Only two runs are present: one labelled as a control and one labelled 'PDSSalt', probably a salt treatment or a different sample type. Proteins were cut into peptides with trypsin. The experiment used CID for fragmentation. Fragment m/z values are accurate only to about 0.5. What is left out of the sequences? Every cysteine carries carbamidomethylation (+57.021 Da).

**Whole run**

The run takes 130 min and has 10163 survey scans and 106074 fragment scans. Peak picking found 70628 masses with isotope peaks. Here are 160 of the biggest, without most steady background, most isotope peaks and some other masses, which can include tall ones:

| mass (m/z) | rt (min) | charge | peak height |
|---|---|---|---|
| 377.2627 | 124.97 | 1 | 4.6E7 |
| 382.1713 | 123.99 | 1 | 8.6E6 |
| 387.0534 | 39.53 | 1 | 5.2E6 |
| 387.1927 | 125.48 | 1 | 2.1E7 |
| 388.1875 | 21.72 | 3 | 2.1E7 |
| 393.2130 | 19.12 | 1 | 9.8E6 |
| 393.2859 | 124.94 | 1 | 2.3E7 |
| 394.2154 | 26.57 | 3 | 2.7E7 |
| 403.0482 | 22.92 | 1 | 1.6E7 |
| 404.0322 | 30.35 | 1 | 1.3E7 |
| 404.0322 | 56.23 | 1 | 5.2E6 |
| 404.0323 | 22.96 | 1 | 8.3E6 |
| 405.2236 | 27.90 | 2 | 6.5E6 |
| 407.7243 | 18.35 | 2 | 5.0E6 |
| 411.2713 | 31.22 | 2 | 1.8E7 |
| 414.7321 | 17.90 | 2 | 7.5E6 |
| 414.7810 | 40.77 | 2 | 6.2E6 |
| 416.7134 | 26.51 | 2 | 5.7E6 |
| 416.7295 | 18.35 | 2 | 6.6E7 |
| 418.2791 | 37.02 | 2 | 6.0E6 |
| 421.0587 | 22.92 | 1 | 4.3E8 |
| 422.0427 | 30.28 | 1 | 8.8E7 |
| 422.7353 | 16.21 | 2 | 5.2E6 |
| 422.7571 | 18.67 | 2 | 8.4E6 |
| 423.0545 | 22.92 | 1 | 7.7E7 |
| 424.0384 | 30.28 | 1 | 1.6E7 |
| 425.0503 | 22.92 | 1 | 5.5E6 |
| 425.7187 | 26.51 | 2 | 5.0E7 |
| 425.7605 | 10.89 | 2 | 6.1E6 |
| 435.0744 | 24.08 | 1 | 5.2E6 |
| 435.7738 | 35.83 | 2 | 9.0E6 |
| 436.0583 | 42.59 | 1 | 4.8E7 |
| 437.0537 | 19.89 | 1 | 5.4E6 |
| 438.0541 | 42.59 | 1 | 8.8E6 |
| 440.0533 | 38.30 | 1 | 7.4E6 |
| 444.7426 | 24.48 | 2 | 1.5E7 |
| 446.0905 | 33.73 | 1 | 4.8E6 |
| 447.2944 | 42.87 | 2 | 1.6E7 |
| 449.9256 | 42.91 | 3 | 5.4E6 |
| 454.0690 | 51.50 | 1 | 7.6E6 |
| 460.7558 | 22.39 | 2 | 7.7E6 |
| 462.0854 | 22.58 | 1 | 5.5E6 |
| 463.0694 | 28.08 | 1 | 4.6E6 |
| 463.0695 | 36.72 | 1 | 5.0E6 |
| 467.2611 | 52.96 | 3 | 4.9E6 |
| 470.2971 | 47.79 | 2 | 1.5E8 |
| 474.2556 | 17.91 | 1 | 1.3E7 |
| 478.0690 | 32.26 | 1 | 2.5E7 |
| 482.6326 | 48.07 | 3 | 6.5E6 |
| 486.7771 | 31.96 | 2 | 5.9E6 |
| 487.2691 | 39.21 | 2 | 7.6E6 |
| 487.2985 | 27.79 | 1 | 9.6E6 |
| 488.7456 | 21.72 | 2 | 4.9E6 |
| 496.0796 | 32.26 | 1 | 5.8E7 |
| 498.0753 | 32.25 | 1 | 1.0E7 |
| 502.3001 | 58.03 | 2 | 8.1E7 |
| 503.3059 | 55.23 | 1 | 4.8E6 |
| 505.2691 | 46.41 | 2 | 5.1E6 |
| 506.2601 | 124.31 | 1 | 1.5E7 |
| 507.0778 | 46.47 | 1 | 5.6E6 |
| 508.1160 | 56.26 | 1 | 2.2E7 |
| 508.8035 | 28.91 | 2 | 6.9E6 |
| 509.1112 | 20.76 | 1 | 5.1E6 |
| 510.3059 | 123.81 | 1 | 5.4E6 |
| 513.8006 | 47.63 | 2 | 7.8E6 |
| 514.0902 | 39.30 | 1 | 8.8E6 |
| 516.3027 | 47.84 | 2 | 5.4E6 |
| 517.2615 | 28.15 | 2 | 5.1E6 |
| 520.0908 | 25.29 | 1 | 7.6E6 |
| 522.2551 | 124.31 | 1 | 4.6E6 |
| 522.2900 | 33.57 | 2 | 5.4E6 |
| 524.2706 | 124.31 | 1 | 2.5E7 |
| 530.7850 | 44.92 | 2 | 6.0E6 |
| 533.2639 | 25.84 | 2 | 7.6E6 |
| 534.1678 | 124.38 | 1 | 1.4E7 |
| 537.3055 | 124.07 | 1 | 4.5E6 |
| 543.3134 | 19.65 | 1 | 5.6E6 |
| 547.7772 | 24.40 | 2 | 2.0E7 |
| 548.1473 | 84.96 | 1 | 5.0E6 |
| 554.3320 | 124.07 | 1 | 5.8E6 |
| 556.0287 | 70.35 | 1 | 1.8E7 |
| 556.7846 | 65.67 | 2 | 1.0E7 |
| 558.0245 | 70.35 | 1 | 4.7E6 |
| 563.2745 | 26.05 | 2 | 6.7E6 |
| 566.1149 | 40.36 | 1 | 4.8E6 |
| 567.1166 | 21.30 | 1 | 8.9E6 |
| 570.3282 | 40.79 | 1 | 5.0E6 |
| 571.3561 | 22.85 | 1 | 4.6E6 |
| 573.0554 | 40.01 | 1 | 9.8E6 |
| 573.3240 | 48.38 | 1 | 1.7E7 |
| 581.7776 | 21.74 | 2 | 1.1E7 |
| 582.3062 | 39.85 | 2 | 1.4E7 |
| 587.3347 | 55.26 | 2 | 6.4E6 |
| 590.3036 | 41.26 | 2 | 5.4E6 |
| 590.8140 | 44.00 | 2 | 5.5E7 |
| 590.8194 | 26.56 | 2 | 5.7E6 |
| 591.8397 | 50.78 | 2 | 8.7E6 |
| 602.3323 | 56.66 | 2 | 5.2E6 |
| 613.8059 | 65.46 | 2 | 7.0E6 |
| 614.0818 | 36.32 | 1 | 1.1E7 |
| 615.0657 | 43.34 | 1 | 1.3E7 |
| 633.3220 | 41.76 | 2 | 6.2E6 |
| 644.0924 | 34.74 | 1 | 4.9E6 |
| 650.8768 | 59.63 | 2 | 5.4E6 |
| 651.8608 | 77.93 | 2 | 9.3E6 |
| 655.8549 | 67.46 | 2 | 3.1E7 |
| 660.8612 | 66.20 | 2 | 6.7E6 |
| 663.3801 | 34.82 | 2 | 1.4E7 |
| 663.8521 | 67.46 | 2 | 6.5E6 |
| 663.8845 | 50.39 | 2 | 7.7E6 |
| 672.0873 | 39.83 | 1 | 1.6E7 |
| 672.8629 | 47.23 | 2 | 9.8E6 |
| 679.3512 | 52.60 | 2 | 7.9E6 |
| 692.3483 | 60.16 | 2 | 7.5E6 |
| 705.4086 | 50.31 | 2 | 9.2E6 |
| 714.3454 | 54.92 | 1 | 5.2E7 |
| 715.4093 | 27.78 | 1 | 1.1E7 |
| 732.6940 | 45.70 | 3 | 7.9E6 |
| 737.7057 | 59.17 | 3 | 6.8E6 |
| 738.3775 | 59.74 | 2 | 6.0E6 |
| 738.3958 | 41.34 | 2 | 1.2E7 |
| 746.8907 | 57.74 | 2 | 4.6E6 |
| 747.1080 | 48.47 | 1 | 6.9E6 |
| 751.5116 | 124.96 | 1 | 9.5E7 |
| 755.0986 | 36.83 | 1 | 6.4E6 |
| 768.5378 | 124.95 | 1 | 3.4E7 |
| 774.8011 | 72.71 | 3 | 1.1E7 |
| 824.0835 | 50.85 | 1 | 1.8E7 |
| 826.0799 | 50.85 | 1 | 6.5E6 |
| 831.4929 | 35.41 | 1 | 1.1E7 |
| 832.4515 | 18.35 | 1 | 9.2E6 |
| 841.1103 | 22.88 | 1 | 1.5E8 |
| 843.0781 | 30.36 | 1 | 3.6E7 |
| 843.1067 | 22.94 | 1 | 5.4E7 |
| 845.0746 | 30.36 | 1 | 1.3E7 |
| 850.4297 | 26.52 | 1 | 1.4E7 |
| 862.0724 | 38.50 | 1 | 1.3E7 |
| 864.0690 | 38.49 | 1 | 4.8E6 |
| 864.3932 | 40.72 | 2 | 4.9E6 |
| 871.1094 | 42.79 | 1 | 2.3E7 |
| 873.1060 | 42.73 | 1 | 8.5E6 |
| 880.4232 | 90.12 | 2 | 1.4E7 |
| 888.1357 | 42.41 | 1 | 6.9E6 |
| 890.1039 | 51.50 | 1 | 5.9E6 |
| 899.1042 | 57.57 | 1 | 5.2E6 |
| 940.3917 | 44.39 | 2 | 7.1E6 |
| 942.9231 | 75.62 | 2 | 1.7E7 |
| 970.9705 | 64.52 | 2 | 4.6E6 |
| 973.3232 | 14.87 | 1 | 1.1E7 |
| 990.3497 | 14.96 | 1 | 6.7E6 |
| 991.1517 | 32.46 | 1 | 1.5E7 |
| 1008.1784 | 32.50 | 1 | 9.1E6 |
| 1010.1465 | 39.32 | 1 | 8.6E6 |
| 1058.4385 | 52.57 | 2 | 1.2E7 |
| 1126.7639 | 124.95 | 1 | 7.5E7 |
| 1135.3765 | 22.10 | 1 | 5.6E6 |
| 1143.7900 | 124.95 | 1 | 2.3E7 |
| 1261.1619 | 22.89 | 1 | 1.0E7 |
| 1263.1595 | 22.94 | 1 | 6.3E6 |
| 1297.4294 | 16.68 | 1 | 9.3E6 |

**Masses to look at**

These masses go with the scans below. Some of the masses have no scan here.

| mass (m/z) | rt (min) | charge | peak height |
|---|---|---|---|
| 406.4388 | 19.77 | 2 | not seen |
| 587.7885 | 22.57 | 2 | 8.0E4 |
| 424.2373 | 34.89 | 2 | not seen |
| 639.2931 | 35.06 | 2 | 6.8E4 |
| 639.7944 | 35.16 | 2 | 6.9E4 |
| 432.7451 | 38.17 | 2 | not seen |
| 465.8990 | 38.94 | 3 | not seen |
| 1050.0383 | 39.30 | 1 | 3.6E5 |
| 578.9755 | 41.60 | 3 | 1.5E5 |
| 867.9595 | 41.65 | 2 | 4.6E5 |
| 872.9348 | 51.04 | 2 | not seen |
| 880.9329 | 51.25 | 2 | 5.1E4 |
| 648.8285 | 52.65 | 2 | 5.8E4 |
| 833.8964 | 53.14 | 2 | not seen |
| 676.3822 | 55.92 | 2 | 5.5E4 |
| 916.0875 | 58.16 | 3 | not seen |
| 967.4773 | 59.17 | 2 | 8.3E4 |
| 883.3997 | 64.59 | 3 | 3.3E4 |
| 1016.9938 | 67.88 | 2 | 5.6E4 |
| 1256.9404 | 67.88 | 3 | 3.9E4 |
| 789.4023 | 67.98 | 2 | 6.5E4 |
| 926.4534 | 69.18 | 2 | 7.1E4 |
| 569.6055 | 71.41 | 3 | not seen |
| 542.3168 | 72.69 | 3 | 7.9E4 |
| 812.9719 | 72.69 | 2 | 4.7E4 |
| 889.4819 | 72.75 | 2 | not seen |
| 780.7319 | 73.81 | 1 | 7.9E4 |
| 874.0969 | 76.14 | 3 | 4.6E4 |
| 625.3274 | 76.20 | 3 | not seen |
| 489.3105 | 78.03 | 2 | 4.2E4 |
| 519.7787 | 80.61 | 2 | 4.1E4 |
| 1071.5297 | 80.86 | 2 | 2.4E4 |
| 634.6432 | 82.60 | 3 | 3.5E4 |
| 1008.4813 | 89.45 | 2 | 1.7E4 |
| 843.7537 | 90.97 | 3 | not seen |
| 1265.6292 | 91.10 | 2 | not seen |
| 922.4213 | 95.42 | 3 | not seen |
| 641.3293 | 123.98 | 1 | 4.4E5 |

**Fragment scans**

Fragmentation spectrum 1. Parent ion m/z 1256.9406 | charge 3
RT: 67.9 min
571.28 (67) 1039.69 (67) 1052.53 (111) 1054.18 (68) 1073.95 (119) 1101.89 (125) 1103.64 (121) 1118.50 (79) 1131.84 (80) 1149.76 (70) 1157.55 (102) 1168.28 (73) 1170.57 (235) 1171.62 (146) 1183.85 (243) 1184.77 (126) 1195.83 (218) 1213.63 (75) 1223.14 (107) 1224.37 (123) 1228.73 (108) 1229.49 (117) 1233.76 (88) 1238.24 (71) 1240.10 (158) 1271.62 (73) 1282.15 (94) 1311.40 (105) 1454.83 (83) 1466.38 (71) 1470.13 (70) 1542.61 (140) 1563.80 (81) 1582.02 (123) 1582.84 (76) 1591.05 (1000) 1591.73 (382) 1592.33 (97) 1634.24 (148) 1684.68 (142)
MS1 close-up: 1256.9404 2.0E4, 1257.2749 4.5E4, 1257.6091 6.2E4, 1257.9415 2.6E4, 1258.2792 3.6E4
Best hit: IASETSPGSACSVGVYVHCGSVYETPETLGATQLLK (0.90)
Assignments: 571.28 = b6-H2O, 1052.53 = y19^2, 1054.18 = b21^2, 1101.89 = y20^2, 1103.64 = b22^2, 1170.57 = y11, 1171.62 = y11 13C, 1183.85 = y21^2, 1195.83 = y34^3, 1224.37 = y22-H2O^2, 1229.49 = b13-H2O, 1271.62 = y12, 1311.40 = y24^2, 1454.83 = b28-H2O^2, 1470.13 = y27^2, 1542.61 = y29^2, 1563.80 = y14, 1582.02 = y30-H2O^2, 1591.05 = y30^2, 1634.24 = y31^2, 1684.68 = y32^2

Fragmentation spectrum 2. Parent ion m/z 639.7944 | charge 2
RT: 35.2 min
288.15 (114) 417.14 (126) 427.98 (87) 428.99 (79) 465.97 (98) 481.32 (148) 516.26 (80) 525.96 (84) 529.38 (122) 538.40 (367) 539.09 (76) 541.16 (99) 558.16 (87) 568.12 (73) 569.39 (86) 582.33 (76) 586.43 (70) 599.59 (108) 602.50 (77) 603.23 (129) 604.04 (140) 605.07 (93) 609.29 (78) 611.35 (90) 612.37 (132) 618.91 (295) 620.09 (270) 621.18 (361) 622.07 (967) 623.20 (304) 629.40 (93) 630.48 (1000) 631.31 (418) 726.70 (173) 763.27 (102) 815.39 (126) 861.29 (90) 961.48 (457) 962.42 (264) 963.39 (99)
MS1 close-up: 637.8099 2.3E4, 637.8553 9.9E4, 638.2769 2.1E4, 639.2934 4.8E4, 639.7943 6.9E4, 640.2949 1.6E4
Best hit: DSNPTCSVELR via the M+1 peak (0.99)
Assignments: 288.15 = y2, 417.14 = y3, 481.32 = y8^2, 516.26 = y4, 538.40 = y9^2, 603.23 = y5, 630.48 = precursor-H2O^2, 763.27 = y6, 861.29 = b8, 961.48 = y8, 962.42 = y8 13C

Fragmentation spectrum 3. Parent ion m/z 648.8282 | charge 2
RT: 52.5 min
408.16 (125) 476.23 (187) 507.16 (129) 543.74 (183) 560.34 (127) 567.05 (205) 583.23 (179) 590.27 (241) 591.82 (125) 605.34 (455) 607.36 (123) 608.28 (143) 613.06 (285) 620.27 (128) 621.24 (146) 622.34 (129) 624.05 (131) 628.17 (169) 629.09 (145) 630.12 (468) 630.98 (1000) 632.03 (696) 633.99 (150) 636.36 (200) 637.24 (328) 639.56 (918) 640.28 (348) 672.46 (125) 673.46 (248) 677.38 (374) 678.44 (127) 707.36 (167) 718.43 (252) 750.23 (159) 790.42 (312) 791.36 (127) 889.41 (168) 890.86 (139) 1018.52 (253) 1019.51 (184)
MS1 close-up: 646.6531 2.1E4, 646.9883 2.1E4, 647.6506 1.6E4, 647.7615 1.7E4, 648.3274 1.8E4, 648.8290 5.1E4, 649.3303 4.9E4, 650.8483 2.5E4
Best hit: FMEVISGTGDIK (0.90)
Assignments: 408.16 = b3, 507.16 = b4, 590.27 = y6, 620.27 = b5, 639.56 = precursor-H2O^2, 677.38 = y7, 678.44 = y7 13C, 707.36 = b6, 790.42 = y8, 791.36 = y8 13C, 889.41 = y9, 1018.52 = y10, 1019.51 = y10 13C

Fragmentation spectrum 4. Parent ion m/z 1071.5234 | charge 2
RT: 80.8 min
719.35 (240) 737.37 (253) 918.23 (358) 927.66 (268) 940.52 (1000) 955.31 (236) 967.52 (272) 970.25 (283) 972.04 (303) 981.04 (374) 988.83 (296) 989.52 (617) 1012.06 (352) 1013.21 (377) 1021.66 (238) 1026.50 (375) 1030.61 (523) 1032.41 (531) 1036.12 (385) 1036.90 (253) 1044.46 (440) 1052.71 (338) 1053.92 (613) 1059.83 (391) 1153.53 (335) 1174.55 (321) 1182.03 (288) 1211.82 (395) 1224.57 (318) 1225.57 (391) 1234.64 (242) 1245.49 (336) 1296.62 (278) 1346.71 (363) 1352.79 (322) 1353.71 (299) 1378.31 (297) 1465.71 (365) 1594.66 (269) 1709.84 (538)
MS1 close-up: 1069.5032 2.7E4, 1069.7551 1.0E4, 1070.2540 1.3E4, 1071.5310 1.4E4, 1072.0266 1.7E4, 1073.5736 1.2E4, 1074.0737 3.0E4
Best hit: VYGLN[Deamidated]EIQAGEMVEFASGVK (0.95)
Assignments: 719.35 = y7-H2O, 737.37 = y7, 940.52 = y18^2, 967.52 = y9, 989.52 = b9, 1153.53 = y11, 1224.57 = y12, 1352.79 = y13, 1353.71 = y13 13C, 1465.71 = y14, 1594.66 = y15, 1709.84 = y16

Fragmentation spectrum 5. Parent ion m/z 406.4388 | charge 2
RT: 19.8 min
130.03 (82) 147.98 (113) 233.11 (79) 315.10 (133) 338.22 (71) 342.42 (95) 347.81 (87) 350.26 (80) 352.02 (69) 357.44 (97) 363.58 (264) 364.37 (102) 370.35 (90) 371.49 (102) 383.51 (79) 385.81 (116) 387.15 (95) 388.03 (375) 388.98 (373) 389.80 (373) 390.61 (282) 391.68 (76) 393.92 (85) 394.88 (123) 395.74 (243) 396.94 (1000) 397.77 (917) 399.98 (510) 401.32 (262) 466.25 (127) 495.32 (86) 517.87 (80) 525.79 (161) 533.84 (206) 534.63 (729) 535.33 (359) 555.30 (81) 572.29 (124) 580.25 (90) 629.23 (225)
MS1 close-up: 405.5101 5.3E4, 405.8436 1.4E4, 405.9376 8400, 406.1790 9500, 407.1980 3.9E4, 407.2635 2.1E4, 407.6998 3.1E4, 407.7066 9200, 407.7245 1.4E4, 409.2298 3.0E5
Best hit: unknown

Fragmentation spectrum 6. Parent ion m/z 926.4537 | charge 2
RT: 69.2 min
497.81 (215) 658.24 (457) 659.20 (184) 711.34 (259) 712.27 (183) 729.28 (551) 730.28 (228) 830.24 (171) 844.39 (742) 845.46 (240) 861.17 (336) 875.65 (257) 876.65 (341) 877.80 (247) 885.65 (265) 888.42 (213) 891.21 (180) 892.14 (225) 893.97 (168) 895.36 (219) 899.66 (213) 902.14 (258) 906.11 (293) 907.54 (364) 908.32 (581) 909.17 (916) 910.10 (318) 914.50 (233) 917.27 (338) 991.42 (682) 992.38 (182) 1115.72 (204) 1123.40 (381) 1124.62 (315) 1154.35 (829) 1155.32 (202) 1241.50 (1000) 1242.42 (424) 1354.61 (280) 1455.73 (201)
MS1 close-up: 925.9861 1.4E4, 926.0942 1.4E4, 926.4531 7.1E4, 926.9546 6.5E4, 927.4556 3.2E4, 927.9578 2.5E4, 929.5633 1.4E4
Best hit: LPDATLSYFDAPDGELK (0.80); or LPDATLSYFDPADGELK (0.15)
Different peptides fit this precursor.
Assignments, taking the likeliest candidate: 658.24 = y6, 659.20 = y6 13C, 711.34 = y7-H2O, 729.28 = y7, 730.28 = y7 13C, 844.39 = y8, 845.46 = y8 13C, 917.27 = precursor-H2O^2, 991.42 = y9, 992.38 = y9 13C, 1123.40 = b10, 1154.35 = y10, 1155.32 = y10 13C, 1241.50 = y11, 1242.42 = y11 13C, 1354.61 = y12, 1455.73 = y13

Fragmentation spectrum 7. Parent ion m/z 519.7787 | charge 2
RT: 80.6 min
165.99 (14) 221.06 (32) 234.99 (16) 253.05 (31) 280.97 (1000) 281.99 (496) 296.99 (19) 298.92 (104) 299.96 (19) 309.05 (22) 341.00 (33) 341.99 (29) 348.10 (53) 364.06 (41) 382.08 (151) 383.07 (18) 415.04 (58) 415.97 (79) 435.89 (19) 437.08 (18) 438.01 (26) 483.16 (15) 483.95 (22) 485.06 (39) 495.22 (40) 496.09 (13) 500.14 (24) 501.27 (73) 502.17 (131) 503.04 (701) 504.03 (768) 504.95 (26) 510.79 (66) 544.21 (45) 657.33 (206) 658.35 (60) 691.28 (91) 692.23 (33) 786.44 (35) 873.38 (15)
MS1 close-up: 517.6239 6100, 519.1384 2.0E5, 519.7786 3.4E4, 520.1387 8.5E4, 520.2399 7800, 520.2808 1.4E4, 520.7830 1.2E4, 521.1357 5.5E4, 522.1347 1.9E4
Best hit: AYLPVIESF (0.90)
Assignments: 165.99 = y1, 253.05 = y2, 348.10 = b3, 364.06 = y3-H2O, 382.08 = y3, 383.07 = y3 13C, 495.22 = y4, 496.09 = y4 13C, 510.79 = precursor-H2O^2, 544.21 = b5, 657.33 = b6, 658.35 = b6 13C, 691.28 = y6, 692.23 = y6 13C, 873.38 = b8

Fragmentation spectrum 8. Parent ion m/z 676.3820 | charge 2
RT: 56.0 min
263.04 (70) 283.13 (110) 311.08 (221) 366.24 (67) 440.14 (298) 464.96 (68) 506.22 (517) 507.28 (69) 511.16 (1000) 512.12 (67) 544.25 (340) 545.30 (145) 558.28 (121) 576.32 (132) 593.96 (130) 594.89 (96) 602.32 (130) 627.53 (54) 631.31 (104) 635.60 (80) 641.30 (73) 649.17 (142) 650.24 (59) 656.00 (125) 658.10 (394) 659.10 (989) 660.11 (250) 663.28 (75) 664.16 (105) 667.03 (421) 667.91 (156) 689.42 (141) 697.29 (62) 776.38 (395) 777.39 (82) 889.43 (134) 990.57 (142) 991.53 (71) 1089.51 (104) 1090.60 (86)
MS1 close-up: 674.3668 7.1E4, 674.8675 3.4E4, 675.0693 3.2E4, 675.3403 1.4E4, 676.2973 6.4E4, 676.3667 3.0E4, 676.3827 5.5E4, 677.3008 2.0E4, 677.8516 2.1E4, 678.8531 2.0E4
Best hit: YVVTLSSGGSILR (0.99)
Assignments: 263.04 = b2, 545.30 = y5, 558.28 = b5-H2O, 576.32 = b5, 602.32 = y6, 663.28 = b6, 667.03 = precursor-H2O^2, 689.42 = y7, 776.38 = y8, 777.39 = y8 13C, 889.43 = y9, 990.57 = y10, 991.53 = y10 13C, 1089.51 = y11, 1090.60 = y11 13C

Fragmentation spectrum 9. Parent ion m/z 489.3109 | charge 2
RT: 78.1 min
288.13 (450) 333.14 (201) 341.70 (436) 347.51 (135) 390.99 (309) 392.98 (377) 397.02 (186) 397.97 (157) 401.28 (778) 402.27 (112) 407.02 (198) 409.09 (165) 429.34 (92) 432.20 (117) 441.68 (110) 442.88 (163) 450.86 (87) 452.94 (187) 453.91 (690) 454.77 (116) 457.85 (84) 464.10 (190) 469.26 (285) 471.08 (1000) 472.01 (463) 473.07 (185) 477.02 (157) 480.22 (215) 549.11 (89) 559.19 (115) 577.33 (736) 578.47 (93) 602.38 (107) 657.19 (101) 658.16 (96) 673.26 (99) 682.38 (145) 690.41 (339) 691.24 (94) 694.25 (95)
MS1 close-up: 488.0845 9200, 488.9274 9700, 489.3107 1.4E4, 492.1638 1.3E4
Best hit: [Gln->pyro-Glu]-QIAPALLLR (0.95)
Assignments: 288.13 = y2, 341.70 = y6^2, 392.98 = b4, 401.28 = y3, 402.27 = y3 13C, 464.10 = b5, 480.22 = precursor-H2O^2, 559.19 = b6-H2O, 577.33 = b6, 578.47 = b6 13C, 673.26 = b7-NH3, 682.38 = y6, 690.41 = b7, 691.24 = b7 13C

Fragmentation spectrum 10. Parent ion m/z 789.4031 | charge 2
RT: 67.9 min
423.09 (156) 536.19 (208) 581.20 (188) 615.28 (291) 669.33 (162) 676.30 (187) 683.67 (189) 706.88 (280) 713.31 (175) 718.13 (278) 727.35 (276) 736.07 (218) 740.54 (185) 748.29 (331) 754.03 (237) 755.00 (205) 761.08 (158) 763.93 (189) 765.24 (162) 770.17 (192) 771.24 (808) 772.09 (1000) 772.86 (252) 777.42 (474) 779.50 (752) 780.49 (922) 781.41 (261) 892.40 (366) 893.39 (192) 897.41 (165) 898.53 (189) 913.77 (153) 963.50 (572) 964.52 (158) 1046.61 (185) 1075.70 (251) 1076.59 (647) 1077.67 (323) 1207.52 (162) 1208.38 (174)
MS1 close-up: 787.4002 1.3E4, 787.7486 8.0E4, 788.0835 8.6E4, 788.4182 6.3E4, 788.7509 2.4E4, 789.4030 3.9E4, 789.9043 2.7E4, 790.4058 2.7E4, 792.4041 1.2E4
Best hit: ANGQMLAINEIFEK (0.99)
Assignments: 423.09 = y3, 536.19 = y4, 615.28 = b6, 669.33 = b7-NH3, 754.03 = y13^2, 779.50 = y6, 780.49 = precursor-H2O^2, 892.40 = y7, 893.39 = y7 13C, 963.50 = y8, 964.52 = y8 13C, 1076.59 = y9, 1077.67 = y9 13C, 1207.52 = y10

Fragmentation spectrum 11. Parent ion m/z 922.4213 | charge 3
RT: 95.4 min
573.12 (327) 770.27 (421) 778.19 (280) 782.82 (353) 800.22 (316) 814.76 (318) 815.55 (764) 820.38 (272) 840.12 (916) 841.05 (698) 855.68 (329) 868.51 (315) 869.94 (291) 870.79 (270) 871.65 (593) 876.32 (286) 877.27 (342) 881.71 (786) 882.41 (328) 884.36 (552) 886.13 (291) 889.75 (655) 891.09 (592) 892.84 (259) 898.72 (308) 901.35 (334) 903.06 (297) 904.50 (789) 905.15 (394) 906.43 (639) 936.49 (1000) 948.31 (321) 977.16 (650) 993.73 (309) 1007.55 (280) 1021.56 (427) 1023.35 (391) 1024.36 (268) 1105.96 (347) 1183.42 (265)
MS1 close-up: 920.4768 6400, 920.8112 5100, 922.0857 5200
Best hit: YLMEFNSTPGDLMELSPLFSDDSR via the M+1 peak (0.60)
Assignments: 814.76 = b14^2, 871.65 = b15^2, 889.75 = y16^2, 936.49 = y8, 1023.35 = y9, 1024.36 = y9 13C

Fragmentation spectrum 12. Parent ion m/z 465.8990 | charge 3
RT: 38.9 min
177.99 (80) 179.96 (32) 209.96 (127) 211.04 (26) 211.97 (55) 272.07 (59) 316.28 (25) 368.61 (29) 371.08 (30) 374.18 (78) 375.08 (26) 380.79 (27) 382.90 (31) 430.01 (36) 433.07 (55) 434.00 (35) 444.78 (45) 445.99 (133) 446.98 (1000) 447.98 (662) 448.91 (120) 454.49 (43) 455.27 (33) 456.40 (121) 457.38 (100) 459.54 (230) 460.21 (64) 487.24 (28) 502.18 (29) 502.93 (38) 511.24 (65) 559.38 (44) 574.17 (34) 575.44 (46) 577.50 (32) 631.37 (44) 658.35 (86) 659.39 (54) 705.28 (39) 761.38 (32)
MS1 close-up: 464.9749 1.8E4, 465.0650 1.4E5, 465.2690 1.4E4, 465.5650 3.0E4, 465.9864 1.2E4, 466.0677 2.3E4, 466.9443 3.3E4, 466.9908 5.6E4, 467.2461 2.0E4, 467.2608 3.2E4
Best hit: SSHSAFFGSLQAR via the M+1 peak (0.65)
Assignments: 316.28 = y6^2, 374.18 = y3, 375.08 = y3 13C, 382.90 = b7^2, 445.99 = b9-H2O^2, 459.54 = precursor-H2O^3, 487.24 = y4, 511.24 = b10^2, 575.44 = b11^2, 631.37 = y6

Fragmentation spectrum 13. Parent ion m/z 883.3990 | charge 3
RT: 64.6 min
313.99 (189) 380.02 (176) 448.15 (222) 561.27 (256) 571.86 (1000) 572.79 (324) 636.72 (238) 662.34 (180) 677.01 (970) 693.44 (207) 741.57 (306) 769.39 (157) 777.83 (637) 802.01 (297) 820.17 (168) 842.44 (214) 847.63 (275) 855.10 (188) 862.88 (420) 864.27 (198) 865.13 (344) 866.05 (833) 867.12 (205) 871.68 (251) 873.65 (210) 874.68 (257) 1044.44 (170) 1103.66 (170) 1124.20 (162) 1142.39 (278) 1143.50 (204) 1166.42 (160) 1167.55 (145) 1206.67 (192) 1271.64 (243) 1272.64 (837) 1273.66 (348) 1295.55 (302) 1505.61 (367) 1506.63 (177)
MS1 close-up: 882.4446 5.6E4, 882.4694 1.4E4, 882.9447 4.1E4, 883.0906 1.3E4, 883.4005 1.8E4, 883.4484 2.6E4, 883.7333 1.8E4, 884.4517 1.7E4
Best hit: SELLDDNTDYEPLPGGEQICPER via the M+1 peak (0.60)
Assignments: 561.27 = y4, 571.86 = y10^2, 677.01 = y12^2, 741.57 = y13^2, 769.39 = b7-H2O, 802.01 = b14^2, 1044.44 = b19^2, 1124.20 = b20^2, 1142.39 = y10, 1143.50 = y10 13C, 1166.42 = b10, 1167.55 = b10 13C, 1271.64 = y22-H2O^2, 1295.55 = b11, 1505.61 = b13, 1506.63 = b13 13C

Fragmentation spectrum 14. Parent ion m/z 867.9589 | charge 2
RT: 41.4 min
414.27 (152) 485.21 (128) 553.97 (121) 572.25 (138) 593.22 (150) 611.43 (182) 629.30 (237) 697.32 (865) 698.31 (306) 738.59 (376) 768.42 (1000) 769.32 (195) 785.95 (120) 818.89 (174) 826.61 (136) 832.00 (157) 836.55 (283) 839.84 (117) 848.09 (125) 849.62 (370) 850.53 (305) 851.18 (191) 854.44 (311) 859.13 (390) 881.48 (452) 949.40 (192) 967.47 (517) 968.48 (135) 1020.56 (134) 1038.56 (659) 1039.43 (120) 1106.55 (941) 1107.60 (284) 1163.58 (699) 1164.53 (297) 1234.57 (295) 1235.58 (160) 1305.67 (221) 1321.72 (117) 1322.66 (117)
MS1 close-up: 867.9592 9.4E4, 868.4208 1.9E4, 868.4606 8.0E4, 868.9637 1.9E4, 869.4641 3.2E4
Best hit: ASTAVAAGPGAIAPDAPAAR (0.99)
Assignments: 414.27 = y4, 485.21 = y5, 553.97 = y12^2, 572.25 = b7, 611.43 = b8-H2O, 629.30 = b8, 697.32 = y7, 698.31 = y7 13C, 738.59 = y17^2, 768.42 = y8, 769.32 = y8 13C, 854.44 = b11, 859.13 = precursor-H2O^2, 881.48 = y9, 949.40 = b12-H2O, 967.47 = b12, 968.48 = b12 13C, 1020.56 = b13-H2O, 1038.56 = b13, 1039.43 = b13 13C, 1106.55 = y12, 1107.60 = y12 13C, 1163.58 = y13, 1164.53 = y13 13C, 1234.57 = y14, 1235.58 = y14 13C, 1305.67 = y15, 1321.72 = b16, 1322.66 = b16 13C

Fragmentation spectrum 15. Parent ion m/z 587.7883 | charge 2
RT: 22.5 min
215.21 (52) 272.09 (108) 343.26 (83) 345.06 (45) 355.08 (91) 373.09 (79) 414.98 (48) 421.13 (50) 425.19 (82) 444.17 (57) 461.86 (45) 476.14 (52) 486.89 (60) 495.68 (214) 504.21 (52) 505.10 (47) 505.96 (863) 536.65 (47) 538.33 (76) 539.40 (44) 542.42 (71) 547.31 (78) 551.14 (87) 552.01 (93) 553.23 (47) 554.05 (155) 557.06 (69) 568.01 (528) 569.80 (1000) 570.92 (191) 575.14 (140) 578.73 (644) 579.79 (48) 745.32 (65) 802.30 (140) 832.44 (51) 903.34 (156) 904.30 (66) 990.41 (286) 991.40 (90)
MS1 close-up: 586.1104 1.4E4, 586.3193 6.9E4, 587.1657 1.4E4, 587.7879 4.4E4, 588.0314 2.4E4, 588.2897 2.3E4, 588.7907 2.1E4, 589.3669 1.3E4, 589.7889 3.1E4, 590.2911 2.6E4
Best hit: AISTGDDATAPR (0.99)
Assignments: 272.09 = y2 or b3, 343.26 = y3, 345.06 = a4, 355.08 = b4-H2O, 444.17 = y4, 495.68 = y10^2, 578.73 = precursor-H2O^2, 745.32 = y7, 802.30 = y8, 832.44 = b9, 903.34 = y9 or b10, 990.41 = y10, 991.40 = y10 13C

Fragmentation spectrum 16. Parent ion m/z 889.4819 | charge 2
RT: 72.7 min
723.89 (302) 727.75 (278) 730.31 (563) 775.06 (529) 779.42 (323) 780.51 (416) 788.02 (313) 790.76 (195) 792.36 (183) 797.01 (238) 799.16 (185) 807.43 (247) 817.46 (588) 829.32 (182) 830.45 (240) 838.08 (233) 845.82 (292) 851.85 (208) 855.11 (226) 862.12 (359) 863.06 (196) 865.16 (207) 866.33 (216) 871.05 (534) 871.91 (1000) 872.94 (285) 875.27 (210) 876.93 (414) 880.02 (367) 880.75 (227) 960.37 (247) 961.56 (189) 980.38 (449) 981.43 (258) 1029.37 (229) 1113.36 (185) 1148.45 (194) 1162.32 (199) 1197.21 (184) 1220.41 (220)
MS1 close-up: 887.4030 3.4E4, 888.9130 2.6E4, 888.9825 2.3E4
Best hit: VIEALASLYSNPVLCK via the M+1 peak (0.30)
Assignments: 730.31 = y6, 779.42 = b8-H2O, 817.46 = y7, 880.02 = precursor-H2O^2, 960.37 = b9, 961.56 = b9 13C, 980.38 = y8, 981.43 = y8 13C

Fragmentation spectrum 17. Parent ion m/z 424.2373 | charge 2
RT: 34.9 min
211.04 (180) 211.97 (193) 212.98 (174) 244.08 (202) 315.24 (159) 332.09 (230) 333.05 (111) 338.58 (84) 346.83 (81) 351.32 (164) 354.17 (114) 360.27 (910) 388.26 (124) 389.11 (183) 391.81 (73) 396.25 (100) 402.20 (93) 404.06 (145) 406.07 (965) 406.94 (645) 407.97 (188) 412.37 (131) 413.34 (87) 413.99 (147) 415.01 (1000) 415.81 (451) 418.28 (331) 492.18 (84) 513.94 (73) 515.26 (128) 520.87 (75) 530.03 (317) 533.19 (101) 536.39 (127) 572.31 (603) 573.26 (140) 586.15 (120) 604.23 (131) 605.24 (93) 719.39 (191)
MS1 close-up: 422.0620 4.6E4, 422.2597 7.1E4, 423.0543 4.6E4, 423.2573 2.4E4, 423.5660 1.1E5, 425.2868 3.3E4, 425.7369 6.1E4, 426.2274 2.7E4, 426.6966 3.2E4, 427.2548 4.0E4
Best hit: AGFGSLAPK (0.95)
Assignments: 244.08 = y2, 315.24 = y3, 360.27 = y7^2, 402.20 = b5-H2O, 415.01 = precursor-H2O^2, 515.26 = y5 or b6-H2O, 533.19 = b6, 572.31 = y6, 573.26 = y6 13C, 604.23 = b7, 719.39 = y7

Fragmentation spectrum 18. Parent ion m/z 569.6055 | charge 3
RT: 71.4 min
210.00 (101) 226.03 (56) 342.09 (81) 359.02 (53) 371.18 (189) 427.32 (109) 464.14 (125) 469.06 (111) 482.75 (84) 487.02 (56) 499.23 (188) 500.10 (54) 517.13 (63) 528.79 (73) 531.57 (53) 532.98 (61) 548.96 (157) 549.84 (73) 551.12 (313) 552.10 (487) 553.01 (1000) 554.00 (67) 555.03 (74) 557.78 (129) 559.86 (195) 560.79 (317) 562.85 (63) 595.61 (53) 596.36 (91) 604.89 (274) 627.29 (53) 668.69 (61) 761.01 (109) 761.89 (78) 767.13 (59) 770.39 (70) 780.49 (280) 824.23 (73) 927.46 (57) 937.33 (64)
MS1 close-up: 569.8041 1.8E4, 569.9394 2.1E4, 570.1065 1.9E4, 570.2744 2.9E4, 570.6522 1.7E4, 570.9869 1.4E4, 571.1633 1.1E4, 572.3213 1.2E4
Best hit: DAYDDMLLDGVQPVR (0.90)
Assignments: 371.18 = y3, 469.06 = b8^2, 499.23 = y4, 500.10 = y4 13C, 552.10 = a5, 604.89 = b11^2, 668.69 = b12^2, 761.01 = y13^2, 770.39 = y7, 824.23 = b7, 937.33 = b8

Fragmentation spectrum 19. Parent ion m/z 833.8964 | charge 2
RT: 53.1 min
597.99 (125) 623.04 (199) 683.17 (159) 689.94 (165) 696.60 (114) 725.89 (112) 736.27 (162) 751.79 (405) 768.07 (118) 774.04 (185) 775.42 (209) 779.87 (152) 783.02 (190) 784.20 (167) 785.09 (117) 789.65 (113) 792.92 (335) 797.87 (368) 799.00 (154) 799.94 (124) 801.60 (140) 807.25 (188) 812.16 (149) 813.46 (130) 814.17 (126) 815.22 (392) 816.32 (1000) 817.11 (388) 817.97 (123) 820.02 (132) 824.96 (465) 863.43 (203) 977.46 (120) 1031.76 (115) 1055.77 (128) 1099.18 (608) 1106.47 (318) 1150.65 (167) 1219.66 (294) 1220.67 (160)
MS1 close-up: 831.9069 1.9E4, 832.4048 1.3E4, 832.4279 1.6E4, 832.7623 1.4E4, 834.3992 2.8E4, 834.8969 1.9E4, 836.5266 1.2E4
Best hit: YNAVLENACSELGAR (0.65)
Assignments: 775.42 = y7-NH3, 824.96 = precursor-H2O^2, 863.43 = y8, 977.46 = y9, 1106.47 = y10, 1219.66 = y11, 1220.67 = y11 13C

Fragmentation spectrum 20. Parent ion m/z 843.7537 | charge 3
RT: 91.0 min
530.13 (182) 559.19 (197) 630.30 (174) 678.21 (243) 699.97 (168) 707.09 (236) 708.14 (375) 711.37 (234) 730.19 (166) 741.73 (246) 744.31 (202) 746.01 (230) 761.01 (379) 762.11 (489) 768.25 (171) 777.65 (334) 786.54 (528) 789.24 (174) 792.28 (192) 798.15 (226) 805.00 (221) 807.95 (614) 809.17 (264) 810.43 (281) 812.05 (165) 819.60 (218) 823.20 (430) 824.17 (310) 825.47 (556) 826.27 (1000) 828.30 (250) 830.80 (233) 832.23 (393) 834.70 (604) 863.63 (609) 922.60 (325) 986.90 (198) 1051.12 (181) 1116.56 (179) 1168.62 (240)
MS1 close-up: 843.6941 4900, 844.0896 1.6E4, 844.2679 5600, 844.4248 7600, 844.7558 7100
Best hit: YAGVTYADLFQLASATAVEEAGGPK (0.60)
Assignments: 559.19 = y12^2, 777.65 = b15-H2O^2, 786.54 = y8 or b15^2, 863.63 = b17-H2O^2, 986.90 = b19^2, 1051.12 = b20^2, 1116.56 = y12

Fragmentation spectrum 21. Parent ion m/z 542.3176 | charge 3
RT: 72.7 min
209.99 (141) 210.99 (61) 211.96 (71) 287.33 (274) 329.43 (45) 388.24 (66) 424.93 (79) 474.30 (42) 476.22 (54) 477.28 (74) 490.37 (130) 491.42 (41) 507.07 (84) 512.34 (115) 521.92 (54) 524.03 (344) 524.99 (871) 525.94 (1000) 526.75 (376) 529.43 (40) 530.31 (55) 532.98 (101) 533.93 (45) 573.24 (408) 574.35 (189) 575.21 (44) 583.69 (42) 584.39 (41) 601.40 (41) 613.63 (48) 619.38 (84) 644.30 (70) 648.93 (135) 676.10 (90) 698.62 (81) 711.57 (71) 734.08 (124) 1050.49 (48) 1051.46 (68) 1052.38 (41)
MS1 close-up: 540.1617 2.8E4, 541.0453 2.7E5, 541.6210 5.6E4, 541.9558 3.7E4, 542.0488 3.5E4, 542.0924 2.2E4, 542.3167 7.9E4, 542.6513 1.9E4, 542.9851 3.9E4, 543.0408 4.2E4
Best hit: SAAVAGAVGGVLAAAALAGK (0.90)
Assignments: 388.24 = y4, 477.28 = b12^2, 512.34 = y6-H2O, 530.31 = y6, 601.40 = y7, 613.63 = y15^2, 619.38 = b16^2, 648.93 = y16^2, 676.10 = b17^2, 698.62 = y17^2, 711.57 = b18^2, 734.08 = y18^2

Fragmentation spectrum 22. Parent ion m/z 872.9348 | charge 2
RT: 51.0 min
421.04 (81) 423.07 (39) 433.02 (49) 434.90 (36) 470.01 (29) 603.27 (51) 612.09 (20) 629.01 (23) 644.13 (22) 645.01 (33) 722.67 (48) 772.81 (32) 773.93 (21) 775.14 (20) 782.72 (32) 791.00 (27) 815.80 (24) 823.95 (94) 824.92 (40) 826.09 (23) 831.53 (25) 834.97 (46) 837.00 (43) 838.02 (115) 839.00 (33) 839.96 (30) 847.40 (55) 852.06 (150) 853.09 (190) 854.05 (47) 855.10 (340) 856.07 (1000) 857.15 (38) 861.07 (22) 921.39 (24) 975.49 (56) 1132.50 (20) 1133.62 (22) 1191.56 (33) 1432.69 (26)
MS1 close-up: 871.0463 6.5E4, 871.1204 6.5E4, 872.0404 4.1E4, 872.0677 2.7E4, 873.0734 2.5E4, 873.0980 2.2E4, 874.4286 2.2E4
Best hit: AQILQSEGAMLDQANR (0.90)
Assignments: 603.27 = y5, 847.40 = y7, 975.49 = y9, 1191.56 = y11, 1432.69 = y13

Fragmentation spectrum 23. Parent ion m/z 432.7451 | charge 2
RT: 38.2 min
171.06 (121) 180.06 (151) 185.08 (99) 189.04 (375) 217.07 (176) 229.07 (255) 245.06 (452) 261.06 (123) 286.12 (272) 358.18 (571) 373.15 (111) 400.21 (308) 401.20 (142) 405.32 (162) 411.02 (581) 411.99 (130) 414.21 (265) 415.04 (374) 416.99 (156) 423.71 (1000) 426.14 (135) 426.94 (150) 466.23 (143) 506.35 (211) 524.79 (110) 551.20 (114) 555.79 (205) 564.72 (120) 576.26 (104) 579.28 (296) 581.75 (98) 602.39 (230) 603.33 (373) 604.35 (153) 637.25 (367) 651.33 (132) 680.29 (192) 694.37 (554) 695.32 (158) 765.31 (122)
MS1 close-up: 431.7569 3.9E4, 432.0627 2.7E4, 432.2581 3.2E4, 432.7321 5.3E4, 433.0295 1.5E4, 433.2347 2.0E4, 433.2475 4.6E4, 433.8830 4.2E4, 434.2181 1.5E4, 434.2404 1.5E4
Best hit: IATLGFDK (0.60)
Assignments: 185.08 = b2, 286.12 = b3, 423.71 = precursor-H2O^2, 466.23 = y4, 579.28 = y5, 603.33 = b6, 604.35 = b6 13C, 680.29 = y6

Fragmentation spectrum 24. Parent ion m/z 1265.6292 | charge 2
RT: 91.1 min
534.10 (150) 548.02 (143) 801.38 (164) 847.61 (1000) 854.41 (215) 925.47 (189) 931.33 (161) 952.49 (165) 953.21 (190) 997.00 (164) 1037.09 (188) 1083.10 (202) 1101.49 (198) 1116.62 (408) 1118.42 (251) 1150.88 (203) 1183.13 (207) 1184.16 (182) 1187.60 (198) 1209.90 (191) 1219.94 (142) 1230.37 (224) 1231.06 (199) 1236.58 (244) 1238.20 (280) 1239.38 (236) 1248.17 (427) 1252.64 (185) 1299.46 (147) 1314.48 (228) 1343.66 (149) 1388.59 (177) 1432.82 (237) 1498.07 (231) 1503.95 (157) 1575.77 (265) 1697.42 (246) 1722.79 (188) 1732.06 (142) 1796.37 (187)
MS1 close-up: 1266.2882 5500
Best hit: YAGVTYADLFQLASATAVEEAGGPK via the M+1 peak (0.60)
Assignments: 1101.49 = b10, 1116.62 = y12, 1187.60 = y13, 1575.77 = y16

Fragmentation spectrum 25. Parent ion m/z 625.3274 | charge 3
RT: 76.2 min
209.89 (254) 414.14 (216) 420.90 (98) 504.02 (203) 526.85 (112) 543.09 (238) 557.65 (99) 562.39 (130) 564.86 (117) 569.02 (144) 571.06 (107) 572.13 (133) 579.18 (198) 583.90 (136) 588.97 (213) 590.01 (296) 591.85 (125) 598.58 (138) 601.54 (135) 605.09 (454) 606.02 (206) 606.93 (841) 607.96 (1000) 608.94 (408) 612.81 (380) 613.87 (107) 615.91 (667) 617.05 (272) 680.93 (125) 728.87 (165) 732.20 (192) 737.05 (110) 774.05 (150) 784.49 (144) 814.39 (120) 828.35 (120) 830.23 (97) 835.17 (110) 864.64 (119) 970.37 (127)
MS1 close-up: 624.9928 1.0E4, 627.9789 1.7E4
Best hit: DATILNQALNSDITDLR via the M+1 peak (0.65)
Assignments: 414.14 = b8^2, 504.02 = y4, 571.06 = b11^2, 732.20 = y6, 737.05 = y13^2

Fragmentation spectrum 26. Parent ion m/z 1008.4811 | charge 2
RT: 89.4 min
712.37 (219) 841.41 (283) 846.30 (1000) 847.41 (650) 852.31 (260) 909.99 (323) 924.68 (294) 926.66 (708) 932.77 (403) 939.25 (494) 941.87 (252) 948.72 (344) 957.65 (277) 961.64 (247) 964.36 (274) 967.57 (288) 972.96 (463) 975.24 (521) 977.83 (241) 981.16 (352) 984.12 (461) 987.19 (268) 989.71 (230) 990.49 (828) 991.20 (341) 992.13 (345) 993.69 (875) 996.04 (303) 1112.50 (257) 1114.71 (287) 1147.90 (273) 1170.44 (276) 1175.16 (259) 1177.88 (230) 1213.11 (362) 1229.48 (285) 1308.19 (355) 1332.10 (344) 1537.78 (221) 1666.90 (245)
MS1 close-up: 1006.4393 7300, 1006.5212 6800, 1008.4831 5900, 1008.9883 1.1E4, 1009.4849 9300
Best hit: [Gln->pyro-Glu]-QFIQVLEDDVSPAEAESR (0.60)
Assignments: 712.37 = b6, 841.41 = b7, 846.30 = y8, 847.41 = y8 13C, 1170.44 = b10, 1537.78 = b14-NH3

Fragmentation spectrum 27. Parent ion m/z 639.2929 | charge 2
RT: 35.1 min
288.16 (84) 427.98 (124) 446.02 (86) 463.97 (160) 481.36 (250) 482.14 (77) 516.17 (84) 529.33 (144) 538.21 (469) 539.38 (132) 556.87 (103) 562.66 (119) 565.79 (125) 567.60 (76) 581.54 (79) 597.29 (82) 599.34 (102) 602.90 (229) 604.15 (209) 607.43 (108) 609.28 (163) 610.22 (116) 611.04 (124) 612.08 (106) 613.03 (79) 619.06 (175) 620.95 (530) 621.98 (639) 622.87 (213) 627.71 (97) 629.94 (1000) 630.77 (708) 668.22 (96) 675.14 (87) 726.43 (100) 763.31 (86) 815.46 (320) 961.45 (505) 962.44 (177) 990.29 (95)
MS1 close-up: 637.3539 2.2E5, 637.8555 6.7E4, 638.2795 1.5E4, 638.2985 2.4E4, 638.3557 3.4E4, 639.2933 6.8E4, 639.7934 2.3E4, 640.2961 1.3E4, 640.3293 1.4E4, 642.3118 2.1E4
Best hit: DSNPTCSVELR (0.99)
Assignments: 288.16 = y2, 481.36 = y8^2, 516.17 = y4, 538.21 = y9^2, 581.54 = y10^2, 629.94 = precursor-H2O^2, 675.14 = b6, 763.31 = y6, 961.45 = y8, 962.44 = y8 13C, 990.29 = b9

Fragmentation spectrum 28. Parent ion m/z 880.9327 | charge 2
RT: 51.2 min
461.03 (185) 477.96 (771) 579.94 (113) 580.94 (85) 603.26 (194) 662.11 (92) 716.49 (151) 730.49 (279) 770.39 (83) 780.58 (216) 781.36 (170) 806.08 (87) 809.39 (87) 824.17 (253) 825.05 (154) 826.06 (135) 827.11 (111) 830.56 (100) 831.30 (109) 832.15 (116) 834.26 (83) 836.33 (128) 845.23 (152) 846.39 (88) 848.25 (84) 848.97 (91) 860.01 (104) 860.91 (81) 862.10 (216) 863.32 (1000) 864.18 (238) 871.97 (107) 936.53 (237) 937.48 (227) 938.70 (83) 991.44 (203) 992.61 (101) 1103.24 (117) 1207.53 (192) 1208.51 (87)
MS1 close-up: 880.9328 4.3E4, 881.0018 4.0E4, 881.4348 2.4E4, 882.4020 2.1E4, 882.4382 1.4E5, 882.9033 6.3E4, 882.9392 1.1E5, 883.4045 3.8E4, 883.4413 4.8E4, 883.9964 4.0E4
Against scan 22, the neutral mass is about 16.00 Da heavier. Shared peaks include scan 22's y5. Shifted by that mass: that scan's y7 to 863.32, y9 to 991.44, y11 to 1207.53.
Best hit: AQILQSEGAM[Oxidation]LDQANR (0.99)
Assignments: 603.26 = y5, 716.49 = y6, 770.39 = b7, 809.39 = b8-H2O, 863.32 = y7, 864.18 = y7 13C, 871.97 = precursor-H2O^2, 991.44 = y9, 992.61 = y9 13C, 1207.53 = y11, 1208.51 = y11 13C

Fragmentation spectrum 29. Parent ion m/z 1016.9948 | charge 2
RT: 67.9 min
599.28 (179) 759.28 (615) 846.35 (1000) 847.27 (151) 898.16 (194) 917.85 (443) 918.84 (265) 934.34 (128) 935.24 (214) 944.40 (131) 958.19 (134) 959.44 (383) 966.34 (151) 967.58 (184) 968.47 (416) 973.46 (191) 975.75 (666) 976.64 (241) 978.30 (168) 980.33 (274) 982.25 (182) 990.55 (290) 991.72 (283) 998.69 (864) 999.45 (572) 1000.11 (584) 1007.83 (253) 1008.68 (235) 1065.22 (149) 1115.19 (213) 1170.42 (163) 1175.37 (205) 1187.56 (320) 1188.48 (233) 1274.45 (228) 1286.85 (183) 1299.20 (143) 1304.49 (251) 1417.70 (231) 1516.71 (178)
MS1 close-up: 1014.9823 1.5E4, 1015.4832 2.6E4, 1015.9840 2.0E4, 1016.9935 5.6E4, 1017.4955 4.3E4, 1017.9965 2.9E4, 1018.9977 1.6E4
Best hit: QFIQVLEDDVSPAEAESR (0.90)
Assignments: 599.28 = b5-NH3, 759.28 = y7, 846.35 = y8, 847.27 = y8 13C, 973.46 = b8, 1007.83 = precursor-H2O^2, 1170.42 = b10-NH3, 1175.37 = y11, 1187.56 = b10, 1188.48 = b10 13C, 1274.45 = b11, 1304.49 = y12, 1417.70 = y13, 1516.71 = y14

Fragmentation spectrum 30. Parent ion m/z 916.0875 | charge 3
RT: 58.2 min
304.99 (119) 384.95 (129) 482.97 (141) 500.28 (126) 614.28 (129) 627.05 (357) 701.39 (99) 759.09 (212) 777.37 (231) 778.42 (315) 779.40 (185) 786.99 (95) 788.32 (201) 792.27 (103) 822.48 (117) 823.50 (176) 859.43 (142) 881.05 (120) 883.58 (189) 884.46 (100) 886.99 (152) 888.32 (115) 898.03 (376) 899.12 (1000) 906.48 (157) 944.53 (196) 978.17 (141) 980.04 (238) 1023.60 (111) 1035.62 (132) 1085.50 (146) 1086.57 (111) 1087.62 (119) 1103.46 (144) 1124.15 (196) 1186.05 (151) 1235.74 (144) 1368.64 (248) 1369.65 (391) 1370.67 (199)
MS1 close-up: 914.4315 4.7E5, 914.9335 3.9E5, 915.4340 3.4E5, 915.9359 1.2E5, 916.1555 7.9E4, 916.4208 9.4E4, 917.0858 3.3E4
Best hit: LYVTEADPEHEPYVEDASSNPLDR (0.90)
Assignments: 500.28 = y4, 614.28 = y5, 701.39 = y6, 788.32 = y7, 792.27 = b7, 822.48 = b14^2, 859.43 = y8, 886.99 = b15^2, 944.53 = b16^2, 978.17 = y17^2, 980.04 = b17^2, 1023.60 = b18^2, 1035.62 = y18^2, 1085.50 = y10-H2O, 1086.57 = y10-H2O 13C, 1103.46 = y10, 1124.15 = b20^2, 1186.05 = y21^2, 1235.74 = y22^2

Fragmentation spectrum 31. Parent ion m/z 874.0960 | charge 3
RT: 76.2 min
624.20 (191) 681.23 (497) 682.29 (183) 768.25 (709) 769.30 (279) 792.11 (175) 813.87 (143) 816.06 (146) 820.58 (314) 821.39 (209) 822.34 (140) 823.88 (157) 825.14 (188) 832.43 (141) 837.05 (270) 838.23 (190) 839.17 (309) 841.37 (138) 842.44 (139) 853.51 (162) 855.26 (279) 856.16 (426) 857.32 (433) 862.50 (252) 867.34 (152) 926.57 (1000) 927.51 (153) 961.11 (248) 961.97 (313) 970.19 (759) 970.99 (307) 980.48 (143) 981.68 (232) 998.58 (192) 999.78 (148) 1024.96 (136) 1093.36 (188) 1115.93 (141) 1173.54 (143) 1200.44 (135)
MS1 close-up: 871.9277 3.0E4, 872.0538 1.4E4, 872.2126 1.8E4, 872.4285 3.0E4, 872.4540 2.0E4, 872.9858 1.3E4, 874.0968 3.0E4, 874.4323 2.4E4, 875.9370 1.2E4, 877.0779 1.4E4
Best hit: IAHEIFPDDNICTLLVSGYADAGK via the M+1 peak (0.90)
Assignments: 624.20 = y6, 681.23 = y7, 682.29 = y7 13C, 768.25 = y8, 769.30 = y8 13C, 820.58 = b14^2, 867.34 = y9, 926.57 = b16^2, 961.11 = b17-H2O^2, 970.19 = b17^2, 980.48 = y10, 998.58 = b18^2, 1093.36 = y11, 1115.93 = b20^2

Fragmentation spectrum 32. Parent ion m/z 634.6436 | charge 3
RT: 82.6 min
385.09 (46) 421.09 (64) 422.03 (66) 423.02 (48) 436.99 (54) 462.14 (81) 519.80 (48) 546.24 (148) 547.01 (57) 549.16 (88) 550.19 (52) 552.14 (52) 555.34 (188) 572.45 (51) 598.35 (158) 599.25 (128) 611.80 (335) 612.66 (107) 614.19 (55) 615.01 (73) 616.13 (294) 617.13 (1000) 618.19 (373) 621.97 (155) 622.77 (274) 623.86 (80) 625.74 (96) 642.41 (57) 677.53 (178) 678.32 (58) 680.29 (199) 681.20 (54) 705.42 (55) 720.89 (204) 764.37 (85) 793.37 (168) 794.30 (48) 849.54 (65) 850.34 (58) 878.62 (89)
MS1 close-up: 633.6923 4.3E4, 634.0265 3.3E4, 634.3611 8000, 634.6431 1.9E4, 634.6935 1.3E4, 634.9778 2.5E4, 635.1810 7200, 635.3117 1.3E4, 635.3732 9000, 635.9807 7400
Best hit: DELHDVLESALMSSDLK (0.90)
Assignments: 462.14 = y4, 519.80 = b9^2, 546.24 = b10-H2O^2, 549.16 = y5, 555.34 = b10^2, 611.80 = b11^2, 677.53 = b12^2, 680.29 = y6, 681.20 = y6 13C, 720.89 = b13^2, 793.37 = y7, 794.30 = y7 13C, 878.62 = b16^2

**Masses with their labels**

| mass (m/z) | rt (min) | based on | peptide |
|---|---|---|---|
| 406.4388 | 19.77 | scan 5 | unassigned |
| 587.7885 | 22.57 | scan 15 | AISTGDDATAPR |
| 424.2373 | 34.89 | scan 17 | AGFGSLAPK |
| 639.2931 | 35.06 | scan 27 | DSNPTCSVELR |
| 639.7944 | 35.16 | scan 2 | DSNPTCSVELR via the M+1 peak |
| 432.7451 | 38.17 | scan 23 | IATLGFDK (uncertain) |
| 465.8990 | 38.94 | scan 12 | SSHSAFFGSLQAR via the M+1 peak (uncertain) |
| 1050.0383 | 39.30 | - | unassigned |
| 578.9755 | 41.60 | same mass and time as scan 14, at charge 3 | ASTAVAAGPGAIAPDAPAAR |
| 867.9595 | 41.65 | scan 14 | ASTAVAAGPGAIAPDAPAAR |
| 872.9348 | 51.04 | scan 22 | AQILQSEGAMLDQANR |
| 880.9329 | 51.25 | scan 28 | AQILQSEGAM[Oxidation]LDQANR |
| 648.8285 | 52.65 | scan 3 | FMEVISGTGDIK |
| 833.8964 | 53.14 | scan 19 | YNAVLENACSELGAR (uncertain) |
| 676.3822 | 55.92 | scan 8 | YVVTLSSGGSILR |
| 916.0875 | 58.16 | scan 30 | LYVTEADPEHEPYVEDASSNPLDR |
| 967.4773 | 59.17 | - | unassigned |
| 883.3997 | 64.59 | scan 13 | SELLDDNTDYEPLPGGEQICPER via the M+1 peak (uncertain) |
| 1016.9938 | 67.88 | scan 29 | QFIQVLEDDVSPAEAESR |
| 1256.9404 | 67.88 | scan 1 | IASETSPGSACSVGVYVHCGSVYETPETLGATQLLK |
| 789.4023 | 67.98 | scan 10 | ANGQMLAINEIFEK |
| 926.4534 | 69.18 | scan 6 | LPDATLSYFDAPDGELK (uncertain) |
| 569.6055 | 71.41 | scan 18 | DAYDDMLLDGVQPVR |
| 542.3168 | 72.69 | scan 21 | SAAVAGAVGGVLAAAALAGK |
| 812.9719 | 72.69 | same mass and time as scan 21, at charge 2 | SAAVAGAVGGVLAAAALAGK |
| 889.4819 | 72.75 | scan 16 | VIEALASLYSNPVLCK via the M+1 peak (only a guess) |
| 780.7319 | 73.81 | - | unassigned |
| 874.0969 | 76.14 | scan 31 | IAHEIFPDDNICTLLVSGYADAGK via the M+1 peak |
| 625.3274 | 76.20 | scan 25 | DATILNQALNSDITDLR via the M+1 peak (uncertain) |
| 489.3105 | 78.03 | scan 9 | [Gln->pyro-Glu]-QIAPALLLR |
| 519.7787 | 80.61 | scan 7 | AYLPVIESF |
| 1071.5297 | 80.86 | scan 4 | VYGLN[Deamidated]EIQAGEMVEFASGVK |
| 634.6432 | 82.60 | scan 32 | DELHDVLESALMSSDLK |
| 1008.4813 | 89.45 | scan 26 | [Gln->pyro-Glu]-QFIQVLEDDVSPAEAESR (uncertain) |
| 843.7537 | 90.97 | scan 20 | YAGVTYADLFQLASATAVEEAGGPK (uncertain) |
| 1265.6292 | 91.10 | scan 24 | YAGVTYADLFQLASATAVEEAGGPK via the M+1 peak (uncertain) |
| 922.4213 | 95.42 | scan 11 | YLMEFNSTPGDLMELSPLFSDDSR via the M+1 peak (uncertain) |
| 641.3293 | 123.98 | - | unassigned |